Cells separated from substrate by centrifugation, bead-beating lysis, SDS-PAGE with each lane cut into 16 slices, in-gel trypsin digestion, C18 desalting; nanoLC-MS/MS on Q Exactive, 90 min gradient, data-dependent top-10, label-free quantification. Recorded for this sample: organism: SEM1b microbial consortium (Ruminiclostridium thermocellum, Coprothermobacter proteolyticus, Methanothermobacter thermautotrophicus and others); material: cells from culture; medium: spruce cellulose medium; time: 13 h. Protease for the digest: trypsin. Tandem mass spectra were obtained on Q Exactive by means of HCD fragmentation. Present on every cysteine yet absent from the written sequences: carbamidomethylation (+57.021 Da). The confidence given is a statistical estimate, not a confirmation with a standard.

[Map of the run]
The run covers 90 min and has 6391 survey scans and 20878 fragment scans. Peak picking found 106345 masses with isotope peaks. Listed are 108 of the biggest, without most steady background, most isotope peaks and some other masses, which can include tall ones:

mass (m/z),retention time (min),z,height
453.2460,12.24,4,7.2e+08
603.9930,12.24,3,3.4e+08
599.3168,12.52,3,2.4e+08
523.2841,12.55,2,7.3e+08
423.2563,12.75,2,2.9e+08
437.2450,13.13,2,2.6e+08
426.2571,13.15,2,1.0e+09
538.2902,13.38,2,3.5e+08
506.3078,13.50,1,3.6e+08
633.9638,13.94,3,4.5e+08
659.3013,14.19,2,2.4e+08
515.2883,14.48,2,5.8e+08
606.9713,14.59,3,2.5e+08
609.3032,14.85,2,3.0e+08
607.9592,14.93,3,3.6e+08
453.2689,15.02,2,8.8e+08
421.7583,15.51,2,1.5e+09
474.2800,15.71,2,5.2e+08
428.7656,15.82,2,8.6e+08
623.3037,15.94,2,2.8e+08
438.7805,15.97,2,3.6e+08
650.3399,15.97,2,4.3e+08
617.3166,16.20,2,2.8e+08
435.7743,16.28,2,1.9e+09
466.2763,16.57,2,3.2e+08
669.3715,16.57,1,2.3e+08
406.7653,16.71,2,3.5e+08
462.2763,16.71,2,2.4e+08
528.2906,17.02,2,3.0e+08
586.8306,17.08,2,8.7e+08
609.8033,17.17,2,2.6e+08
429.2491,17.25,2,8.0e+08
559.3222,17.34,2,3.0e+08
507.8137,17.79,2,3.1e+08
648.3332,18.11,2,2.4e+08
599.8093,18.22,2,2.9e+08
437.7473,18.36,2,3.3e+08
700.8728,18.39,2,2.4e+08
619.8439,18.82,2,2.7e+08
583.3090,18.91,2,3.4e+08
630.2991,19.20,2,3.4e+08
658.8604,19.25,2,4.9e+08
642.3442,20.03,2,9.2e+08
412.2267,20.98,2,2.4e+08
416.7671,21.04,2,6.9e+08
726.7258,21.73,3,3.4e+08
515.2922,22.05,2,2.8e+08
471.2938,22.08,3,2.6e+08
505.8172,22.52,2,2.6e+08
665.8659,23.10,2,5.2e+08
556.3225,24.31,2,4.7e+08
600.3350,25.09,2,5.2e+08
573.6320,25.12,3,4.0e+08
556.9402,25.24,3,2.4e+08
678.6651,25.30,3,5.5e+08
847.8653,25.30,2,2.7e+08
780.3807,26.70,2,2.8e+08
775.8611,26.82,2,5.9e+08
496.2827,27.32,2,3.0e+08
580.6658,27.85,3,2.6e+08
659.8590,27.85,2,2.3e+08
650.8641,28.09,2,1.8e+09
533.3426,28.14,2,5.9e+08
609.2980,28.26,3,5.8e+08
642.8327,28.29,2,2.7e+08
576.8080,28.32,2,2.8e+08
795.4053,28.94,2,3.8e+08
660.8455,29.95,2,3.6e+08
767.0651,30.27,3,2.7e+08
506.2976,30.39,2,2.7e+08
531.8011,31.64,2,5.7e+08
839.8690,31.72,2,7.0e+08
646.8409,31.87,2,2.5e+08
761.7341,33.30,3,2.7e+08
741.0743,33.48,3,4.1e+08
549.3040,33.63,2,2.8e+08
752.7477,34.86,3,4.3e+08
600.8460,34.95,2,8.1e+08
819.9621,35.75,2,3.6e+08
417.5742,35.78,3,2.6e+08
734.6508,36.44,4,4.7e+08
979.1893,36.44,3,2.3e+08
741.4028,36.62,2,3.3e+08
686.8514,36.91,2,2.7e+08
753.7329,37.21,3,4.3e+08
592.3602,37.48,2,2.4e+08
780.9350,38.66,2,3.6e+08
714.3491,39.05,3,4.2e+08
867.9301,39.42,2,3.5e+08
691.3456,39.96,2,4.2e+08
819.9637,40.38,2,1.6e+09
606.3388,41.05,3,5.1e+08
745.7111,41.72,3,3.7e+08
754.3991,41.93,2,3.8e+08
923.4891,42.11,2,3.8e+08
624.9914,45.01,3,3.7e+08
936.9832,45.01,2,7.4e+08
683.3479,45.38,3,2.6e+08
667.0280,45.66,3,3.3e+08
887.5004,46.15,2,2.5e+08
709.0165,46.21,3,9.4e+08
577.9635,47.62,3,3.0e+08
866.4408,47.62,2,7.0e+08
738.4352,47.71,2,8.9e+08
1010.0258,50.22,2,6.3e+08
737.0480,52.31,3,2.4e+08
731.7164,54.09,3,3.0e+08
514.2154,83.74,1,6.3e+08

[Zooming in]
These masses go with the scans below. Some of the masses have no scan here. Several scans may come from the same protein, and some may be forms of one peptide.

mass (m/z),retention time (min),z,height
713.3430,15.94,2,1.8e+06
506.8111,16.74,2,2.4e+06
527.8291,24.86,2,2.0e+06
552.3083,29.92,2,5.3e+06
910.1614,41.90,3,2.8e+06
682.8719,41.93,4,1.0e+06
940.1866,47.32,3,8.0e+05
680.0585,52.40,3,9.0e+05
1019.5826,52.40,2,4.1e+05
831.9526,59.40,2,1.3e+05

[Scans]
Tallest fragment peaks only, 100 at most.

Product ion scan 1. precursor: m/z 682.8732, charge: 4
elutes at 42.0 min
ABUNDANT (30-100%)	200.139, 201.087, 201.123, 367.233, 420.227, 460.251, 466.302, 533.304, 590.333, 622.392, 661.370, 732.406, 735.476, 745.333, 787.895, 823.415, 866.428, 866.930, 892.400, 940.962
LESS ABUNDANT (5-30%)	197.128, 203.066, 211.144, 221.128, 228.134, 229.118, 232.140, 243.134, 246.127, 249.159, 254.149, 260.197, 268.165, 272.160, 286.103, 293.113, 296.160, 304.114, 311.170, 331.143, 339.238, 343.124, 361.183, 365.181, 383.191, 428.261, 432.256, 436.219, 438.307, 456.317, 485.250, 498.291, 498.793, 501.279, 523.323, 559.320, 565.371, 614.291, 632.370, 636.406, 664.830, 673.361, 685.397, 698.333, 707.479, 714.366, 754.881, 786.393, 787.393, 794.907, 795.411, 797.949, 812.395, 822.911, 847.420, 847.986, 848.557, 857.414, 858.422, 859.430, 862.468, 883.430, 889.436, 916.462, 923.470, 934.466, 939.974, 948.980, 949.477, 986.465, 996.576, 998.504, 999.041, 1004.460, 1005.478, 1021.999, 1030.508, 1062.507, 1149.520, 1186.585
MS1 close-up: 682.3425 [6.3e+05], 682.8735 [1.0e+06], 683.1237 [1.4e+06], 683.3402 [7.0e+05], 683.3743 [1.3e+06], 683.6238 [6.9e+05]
Best candidate: VPLGVVGIIYESRPNVTSDAAGLCIK
Posterior probability: 0.99
Other candidates: none
Protein: Gamma-glutamyl phosphate reductase (proA, F4LRA8, Tepidanaerobacter acetatoxydans)
Peaks accounted for: 590.333 y5; 735.476 b8; 940.962 y17 2+; 661.370 y6; 367.233 b4; 466.302 b5; 622.392 b7; 420.227 y3; 732.406 y7; 934.466 y9; 859.430 y16 2+; 268.165 int(PLG); 523.323 int(PLGVVG); 438.307 a5; 197.128 b2; 339.238 a4; 999.041 b19 2+; 848.557 b9; 565.371 b6; 797.949 b15 2+; 331.143 int(GLC); 260.197 y2; 795.411 y15 2+ 13C; 786.393 y15-NH3 2+; 794.907 y15 2+; 707.479 a8; 311.170 int(PNV); 286.103 int(TSD-H2O); 916.462 y9-H2O; 664.830 y13-NH3 2+; 304.114 int(TSD)

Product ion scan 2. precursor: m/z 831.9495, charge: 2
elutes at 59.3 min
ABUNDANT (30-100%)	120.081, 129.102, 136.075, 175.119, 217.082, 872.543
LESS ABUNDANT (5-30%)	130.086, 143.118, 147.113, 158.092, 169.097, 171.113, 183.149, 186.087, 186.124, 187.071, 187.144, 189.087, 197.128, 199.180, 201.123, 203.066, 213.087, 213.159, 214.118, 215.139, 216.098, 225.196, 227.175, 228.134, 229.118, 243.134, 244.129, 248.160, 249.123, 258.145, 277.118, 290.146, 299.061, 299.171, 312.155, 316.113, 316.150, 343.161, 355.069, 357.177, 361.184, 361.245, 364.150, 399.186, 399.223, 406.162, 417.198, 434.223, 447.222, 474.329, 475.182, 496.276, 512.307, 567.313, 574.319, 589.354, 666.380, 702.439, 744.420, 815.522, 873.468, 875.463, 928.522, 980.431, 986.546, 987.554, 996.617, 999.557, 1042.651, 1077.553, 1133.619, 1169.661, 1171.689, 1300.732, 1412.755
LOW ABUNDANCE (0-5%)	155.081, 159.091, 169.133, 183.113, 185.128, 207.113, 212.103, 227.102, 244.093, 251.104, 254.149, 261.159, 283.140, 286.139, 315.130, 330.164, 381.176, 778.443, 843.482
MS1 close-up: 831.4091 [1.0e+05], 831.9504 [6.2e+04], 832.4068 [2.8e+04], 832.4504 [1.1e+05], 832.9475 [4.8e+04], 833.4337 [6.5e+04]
Best candidate: SDLTLFLEGINALQ(+0.98)K
Posterior probability: 0.70
Other candidates: SDLTLFLEGIN(+0.98)ALQK (0.30)
Protein: Small GTP-binding protein domain (COPRO5265_0138, B5Y6W2, Coprothermobacter proteolyticus)
Peaks accounted for, taking the likeliest candidate: 120.081 imm. F; 129.102 y1-H2O; 399.186 b4-H2O; 147.113 y1; 1133.619 y10; 299.171 int(INA); 744.420 y7; 567.313 y10 2+; 130.086 y1-NH3; 574.319 y5; 417.198 b4; 987.554 y9 13C; 316.150 b3; 986.546 y9; 258.145 y2-H2O; 873.468 y8; 447.222 int(FLEG); 203.066 b2; 312.155 int(DLT-H2O); 330.164 int(DLT)

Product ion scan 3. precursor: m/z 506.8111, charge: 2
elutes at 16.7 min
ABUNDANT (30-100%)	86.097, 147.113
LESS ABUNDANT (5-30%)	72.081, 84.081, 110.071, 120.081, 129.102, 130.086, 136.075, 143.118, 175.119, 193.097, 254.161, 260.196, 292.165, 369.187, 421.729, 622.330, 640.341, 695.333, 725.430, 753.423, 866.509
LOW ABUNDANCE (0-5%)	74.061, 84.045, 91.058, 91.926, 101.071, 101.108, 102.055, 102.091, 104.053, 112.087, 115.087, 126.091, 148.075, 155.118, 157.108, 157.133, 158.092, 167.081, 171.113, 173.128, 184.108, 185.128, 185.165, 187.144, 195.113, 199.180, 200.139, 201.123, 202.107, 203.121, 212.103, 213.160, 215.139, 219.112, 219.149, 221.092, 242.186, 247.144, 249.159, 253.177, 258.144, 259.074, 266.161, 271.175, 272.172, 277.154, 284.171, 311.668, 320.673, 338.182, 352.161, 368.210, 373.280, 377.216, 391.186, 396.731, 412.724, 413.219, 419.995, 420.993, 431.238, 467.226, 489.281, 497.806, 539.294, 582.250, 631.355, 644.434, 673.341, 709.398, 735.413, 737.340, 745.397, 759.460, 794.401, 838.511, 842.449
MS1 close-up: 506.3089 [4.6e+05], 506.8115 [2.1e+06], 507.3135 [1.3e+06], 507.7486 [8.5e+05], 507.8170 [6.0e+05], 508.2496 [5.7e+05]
Best candidate: RPN(+0.98)GLTLLK
Posterior probability: 0.99
Other candidates: none
Protein: Gamma-glutamyl phosphate reductase (proA, F4LRA8, Tepidanaerobacter acetatoxydans)
Peaks accounted for: 86.097 imm. L/I; 147.113 y1; 129.102 y1-H2O; 84.081 imm. K-NH3; 254.161 b2; 130.086 y1-NH3; 143.118 int(GL-CO); 369.187 b3; 753.423 b7; 260.196 y2; 640.341 b6; 725.430 a7; 866.509 b8; 622.330 b6-H2O; 838.511 a8; 171.113 int(GL); 74.061 imm. T; 644.434 y6; 759.460 y7; 242.186 y2-H2O; 112.087 imm. R-NH3; 101.108 imm. K; 215.139 int(LT); 539.294 b5; 311.668 b6-H2O 2+; 187.144 int(LT-CO); 320.673 b6 2+; 368.210 b7-H2O 2+; 497.806 prec-H2O 2+; 377.216 b7 2+; 735.413 b7-H2O; 352.161 b3-NH3; 373.280 y3

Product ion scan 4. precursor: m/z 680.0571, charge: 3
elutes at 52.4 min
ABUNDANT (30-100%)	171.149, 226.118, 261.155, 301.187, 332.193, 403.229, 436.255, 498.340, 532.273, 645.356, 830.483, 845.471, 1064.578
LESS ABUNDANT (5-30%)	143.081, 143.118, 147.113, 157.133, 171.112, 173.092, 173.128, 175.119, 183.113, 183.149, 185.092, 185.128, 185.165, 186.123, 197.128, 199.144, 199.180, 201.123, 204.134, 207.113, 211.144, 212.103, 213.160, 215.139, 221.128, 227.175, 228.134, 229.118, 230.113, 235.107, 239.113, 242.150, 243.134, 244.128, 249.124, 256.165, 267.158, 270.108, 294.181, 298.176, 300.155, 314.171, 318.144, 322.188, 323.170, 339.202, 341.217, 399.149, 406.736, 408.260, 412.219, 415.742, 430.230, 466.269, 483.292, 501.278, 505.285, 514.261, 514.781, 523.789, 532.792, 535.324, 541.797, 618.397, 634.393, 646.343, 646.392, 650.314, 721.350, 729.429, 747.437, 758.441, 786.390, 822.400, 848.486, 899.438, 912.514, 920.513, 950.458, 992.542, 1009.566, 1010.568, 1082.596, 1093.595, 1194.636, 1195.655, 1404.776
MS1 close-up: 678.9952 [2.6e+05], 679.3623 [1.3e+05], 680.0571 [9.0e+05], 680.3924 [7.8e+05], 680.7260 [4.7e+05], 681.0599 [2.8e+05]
Best candidate: VVPPQIPLTTFSILEAANK
Posterior probability: 0.99
Other candidates: none
Protein: Small GTP-binding protein domain (COPRO5265_0138, B5Y6W2, Coprothermobacter proteolyticus)
Peaks accounted for: 645.356 y6; 436.255 int(PPQI); 532.273 y5; 845.471 y8; 171.149 a2; 403.229 y4; 261.155 y2; 332.193 y3; 758.441 y7; 323.170 int(PPQ); 646.392 int(PPQIPL); 992.542 y9; 199.144 b2; 147.113 y1; 634.393 b6; 244.128 y2-NH3; 314.171 int(LEA); 339.202 int(PQI); 1404.776 y13; 920.513 y17 2+; 1093.595 y10; 514.261 y5-H2O; 294.181 int(VPP); 1194.636 y11

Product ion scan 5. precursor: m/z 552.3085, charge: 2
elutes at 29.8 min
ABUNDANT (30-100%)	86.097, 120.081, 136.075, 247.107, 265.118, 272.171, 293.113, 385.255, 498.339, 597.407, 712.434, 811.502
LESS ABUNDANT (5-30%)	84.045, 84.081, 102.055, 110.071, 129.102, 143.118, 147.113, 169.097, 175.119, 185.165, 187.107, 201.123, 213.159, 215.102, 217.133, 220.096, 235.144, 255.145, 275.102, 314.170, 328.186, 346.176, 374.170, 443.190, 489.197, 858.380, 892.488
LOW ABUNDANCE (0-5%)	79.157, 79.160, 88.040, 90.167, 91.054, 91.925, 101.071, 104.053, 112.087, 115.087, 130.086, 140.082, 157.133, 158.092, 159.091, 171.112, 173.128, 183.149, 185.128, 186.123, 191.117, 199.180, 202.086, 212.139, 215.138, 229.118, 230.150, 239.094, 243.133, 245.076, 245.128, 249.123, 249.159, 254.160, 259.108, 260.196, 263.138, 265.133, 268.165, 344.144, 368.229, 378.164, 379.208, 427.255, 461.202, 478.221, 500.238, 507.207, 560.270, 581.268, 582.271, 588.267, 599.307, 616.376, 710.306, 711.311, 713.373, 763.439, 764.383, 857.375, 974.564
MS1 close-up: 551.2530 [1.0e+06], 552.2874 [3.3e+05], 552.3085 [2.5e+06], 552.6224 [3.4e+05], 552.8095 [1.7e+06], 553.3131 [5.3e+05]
Best candidate: none found

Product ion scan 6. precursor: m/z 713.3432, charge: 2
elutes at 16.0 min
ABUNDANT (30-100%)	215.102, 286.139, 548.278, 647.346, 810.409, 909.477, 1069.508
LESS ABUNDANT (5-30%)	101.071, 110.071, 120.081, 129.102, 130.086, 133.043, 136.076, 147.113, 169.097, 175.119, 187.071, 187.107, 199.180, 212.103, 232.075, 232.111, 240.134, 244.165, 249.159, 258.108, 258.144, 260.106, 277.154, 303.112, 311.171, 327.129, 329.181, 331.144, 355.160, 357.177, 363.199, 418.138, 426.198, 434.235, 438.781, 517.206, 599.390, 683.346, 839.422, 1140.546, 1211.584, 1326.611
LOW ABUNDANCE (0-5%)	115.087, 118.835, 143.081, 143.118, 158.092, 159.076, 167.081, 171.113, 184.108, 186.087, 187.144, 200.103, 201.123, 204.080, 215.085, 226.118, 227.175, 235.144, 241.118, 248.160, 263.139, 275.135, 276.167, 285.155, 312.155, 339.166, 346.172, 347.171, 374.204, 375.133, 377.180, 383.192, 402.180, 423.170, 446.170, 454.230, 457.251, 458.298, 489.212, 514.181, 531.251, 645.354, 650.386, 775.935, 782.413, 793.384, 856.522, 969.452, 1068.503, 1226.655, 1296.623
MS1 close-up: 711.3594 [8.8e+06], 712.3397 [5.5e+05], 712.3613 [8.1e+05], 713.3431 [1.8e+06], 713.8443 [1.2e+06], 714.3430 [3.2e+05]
Best candidate: VDAACVYVNASTR
Posterior probability: 0.99
Other candidates: none
Protein: Gamma-glutamyl phosphate reductase (proA, F4LRA8, Tepidanaerobacter acetatoxydans)
Peaks accounted for: 810.409 y7; 215.102 b2; 286.139 b3; 1069.508 y9; 909.477 y8; 647.346 y6; 548.278 y5; 136.076 imm. Y; 175.119 y1; 133.043 imm. C(cam); 1140.546 y10; 232.111 int(CV-CO); 187.107 a2; 303.112 int(AAC); 260.106 int(CV); 357.177 b4; 187.071 int(DA); 258.108 int(DAA); 232.075 int(AC); 1211.584 y11; 418.138 int(DAAC); 363.199 y3; 517.206 b5; 434.235 y4; 329.181 a4; 258.144 a3; 331.144 int(ACV); 1326.611 y12; 143.081 int(AA); 423.170 int(CVY); 115.087 int(AA-CO); 263.139 int(VY); 158.092 y1-NH3; 159.076 int(AS); 235.144 int(VY-CO); 186.087 int(NA); 276.167 y2; 377.180 int(YVN); 531.251 y5-NH3; 339.166 b4-H2O; 346.172 y3-NH3; 204.080 int(AC-CO); 402.180 int(AACV); 489.212 a5; 793.384 y7-NH3; 285.155 int(VNA)

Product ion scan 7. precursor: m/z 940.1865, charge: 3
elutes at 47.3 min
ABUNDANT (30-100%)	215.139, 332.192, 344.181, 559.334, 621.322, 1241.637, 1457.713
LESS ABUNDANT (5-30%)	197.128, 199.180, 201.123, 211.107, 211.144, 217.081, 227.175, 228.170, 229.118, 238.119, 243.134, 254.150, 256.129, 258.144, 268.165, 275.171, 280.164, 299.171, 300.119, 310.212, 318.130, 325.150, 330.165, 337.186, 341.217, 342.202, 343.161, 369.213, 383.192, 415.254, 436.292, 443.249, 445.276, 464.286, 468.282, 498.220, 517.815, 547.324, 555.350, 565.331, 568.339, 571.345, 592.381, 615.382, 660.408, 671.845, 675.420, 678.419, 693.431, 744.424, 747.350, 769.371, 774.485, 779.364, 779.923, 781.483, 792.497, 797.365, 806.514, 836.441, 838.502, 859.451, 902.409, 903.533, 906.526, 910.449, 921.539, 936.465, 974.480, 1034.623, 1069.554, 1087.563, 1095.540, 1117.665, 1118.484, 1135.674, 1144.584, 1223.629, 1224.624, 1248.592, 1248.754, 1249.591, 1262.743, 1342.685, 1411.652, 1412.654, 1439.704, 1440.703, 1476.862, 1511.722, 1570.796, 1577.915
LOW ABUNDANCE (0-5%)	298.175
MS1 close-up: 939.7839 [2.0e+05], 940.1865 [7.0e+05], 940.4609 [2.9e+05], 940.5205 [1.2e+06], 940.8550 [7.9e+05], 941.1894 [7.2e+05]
Best candidate: TLEVKPLGPVTLIDTPGLDDEGLLGQK
Posterior probability: 0.99
Other candidates: none
Protein: Small GTP-binding protein domain (COPRO5265_0138, B5Y6W2, Coprothermobacter proteolyticus)
Peaks accounted for: 1241.637 y12; 215.139 b2; 621.322 y12 2+; 344.181 b3; 1457.713 y14; 559.334 b11-H2O 2+; 332.192 y3; 445.276 y4; 974.480 y9; 443.249 b4; 1144.584 y11; 568.339 b11 2+; 615.382 y6; 1135.674 b11; 383.192 int(PGLD); 1034.623 b10; 859.451 y8; 744.424 y7; 211.144 int(PL); 217.081 int(DT); 201.123 int(VT); 464.286 int(PLGPV); 1117.665 b11-H2O; 1248.754 b12; 1342.685 y13; 838.502 b8; 229.118 int(EV); 243.134 int(LE); 468.282 b9 2+; 342.202 int(LEV); 1440.703 y14-H2O 13C; 1087.563 y10; 268.165 int(PLG); 498.220 int(PGLDD); 517.815 b10 2+; 1570.796 y15; 238.119 int(TPG-H2O); 228.170 int(VK); 1439.704 y14-H2O; 369.213 int(TPGL); 258.144 y2-NH3; 1577.915 b15; 280.164 int(PVT-H2O); 330.165 int(IDT); 671.845 y13 2+; 781.483 b7; 197.128 b2-H2O; 565.331 int(PLGPVT); 211.107 int(EV-H2O); 1069.554 y10-H2O; 275.171 y2; 254.150 int(GPV); 227.175 int(LI); 1476.862 b14; 199.180 int(LI-CO); 1224.624 y12-H2O 13C; 1223.629 y12-H2O; 571.345 b5; 341.217 int(GLLG); 256.129 int(TPG); 415.254 a4; 299.171 int(LGQ); 298.175 int(PVT)

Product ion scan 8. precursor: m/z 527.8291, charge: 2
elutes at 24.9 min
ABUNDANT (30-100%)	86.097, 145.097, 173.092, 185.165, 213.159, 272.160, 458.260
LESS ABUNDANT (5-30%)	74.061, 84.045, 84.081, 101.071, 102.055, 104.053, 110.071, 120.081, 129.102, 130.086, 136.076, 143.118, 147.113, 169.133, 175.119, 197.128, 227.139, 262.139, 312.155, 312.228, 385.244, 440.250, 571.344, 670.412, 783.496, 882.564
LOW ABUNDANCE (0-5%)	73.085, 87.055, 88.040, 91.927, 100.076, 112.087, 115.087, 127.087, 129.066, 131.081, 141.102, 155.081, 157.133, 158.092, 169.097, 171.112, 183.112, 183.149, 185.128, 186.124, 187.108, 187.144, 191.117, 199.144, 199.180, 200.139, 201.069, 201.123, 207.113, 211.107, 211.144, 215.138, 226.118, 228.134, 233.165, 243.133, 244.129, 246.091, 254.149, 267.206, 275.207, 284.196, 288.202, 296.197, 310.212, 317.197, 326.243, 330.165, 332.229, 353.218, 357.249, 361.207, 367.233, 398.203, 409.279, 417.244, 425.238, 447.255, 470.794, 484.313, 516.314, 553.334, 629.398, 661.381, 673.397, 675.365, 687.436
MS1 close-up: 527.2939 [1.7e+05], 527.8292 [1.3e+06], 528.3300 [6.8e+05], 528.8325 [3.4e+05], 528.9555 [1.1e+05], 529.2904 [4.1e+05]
Best candidate: TAVLVIPVDK
Posterior probability: 0.99
Other candidates: none
Protein: Small GTP-binding protein domain (COPRO5265_0138, B5Y6W2, Coprothermobacter proteolyticus)
Peaks accounted for: 173.092 b2; 458.260 y4; 86.097 imm. L/I; 145.097 a2; 272.160 b3; 185.165 int(VL-CO); 213.159 int(VL); 129.102 y1-H2O; 670.412 y6; 262.139 y2; 571.344 y5; 783.496 y7; 84.081 imm. K-NH3; 312.155 int(PVD); 74.061 a1; 147.113 y1; 312.228 int(VLV); 169.133 int(PV-CO); 197.128 int(PV); 143.118 int(AV-CO); 882.564 y8; 130.086 y1-NH3; 440.250 y4-H2O; 385.244 b4; 171.112 int(AV); 211.144 int(IP); 244.129 y2-H2O; 183.149 int(IP-CO); 367.233 b4-H2O; 361.207 y3; 155.081 b2-H2O; 553.334 y5-H2O; 254.149 b3-H2O; 310.212 int(VIP); 88.040 imm. D; 425.238 int(IPVD); 409.279 int(VIPV); 357.249 a4; 326.243 int(LVI); 484.313 b5; 284.196 int(AVL)

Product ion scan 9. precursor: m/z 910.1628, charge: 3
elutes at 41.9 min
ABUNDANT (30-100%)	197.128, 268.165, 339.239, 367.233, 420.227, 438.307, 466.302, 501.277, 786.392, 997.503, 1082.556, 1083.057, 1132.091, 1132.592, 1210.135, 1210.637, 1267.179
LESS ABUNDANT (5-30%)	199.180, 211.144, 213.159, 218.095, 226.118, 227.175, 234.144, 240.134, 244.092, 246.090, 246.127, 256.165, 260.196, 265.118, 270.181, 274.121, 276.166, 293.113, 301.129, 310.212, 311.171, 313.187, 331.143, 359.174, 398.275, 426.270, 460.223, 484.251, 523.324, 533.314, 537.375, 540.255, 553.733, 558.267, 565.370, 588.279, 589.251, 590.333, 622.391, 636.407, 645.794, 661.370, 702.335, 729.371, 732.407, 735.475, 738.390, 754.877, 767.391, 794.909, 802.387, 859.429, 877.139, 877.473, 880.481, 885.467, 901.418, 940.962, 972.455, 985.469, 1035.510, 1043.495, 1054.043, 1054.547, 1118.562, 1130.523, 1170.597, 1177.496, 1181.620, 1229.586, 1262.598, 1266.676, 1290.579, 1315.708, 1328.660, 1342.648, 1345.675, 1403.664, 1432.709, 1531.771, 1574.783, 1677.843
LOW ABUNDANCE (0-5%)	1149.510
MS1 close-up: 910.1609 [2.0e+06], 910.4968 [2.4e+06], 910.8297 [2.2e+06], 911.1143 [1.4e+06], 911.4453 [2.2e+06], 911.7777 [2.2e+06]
Same neutral mass as scan 1, at another charge and at about the same time. Shared peaks include that scan's y2, y3, y5, y6, y7, y15 2+, y16 2+ and y17 2+.
Best candidate: VPLGVVGIIYESRPNVTSDAAGLCIK
Posterior probability: 0.99
Other candidates: none
Protein: Gamma-glutamyl phosphate reductase (proA, F4LRA8, Tepidanaerobacter acetatoxydans)
Peaks accounted for: 1083.057 y20 2+ 13C; 367.233 b4; 1132.592 y21 2+ 13C; 1082.556 y20 2+; 786.392 y15-NH3 2+; 1210.637 y23 2+ 13C; 466.302 b5; 268.165 int(PLG); 1132.091 y21 2+; 339.239 a4; 197.128 b2; 438.307 a5; 1267.179 y24 2+ 13C; 1210.135 y23 2+; 997.503 y18 2+; 420.227 y3; 1266.676 y24 2+; 940.962 y17 2+; 732.407 y7; 1054.547 y19 2+ 13C; 590.333 y5; 260.196 y2; 877.473 y25 3+ 13C; 794.909 y15 2+; 270.181 int(LGV); 565.370 b6; 1054.043 y19 2+; 310.212 b3; 1345.675 y13; 523.324 int(PLGVVG); 537.375 a6; 1181.620 y22 2+; 661.370 y6; 877.139 y25 3+; 1328.660 y13-NH3; 1035.510 y10; 735.475 b8; 622.391 b7; 313.187 int(GVVG); 331.143 int(GLC); 256.165 int(GVV); 859.429 y16 2+; 311.171 int(PNV); 533.314 y4

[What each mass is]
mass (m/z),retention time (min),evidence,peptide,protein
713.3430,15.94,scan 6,VDAACVYVNASTR,proA
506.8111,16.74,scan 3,RPN(+0.98)GLTLLK,proA
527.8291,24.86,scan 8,TAVLVIPVDK,Small GTP-binding protein domain (B5Y6W2)
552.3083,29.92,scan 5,no label,-
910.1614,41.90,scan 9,VPLGVVGIIYESRPNVTSDAAGLCIK,proA
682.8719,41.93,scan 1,VPLGVVGIIYESRPNVTSDAAGLCIK,proA
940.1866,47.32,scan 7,TLEVKPLGPVTLIDTPGLDDEGLLGQK,Small GTP-binding protein domain (B5Y6W2)
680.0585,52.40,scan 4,VVPPQIPLTTFSILEAANK,Small GTP-binding protein domain (B5Y6W2)
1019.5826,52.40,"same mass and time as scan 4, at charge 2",VVPPQIPLTTFSILEAANK,Small GTP-binding protein domain (B5Y6W2)
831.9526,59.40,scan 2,SDLTLFLEGINALQ(+0.98)K (site uncertain),Small GTP-binding protein domain (B5Y6W2)

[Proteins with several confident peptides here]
- Scans 1, 3, 6 and 9: 3 peptides of Gamma-glutamyl phosphate reductase (proA, F4LRA8, Tepidanaerobacter acetatoxydans). These scans cover residues 100-108, 111-136 and 356-368 of its 414 residues.
- Scans 2, 4, 7 and 8: 4 peptides of Small GTP-binding protein domain (COPRO5265_0138, B5Y6W2, Coprothermobacter proteolyticus). These scans cover residues 57-83, 191-200 and 260-293 of its 424 residues.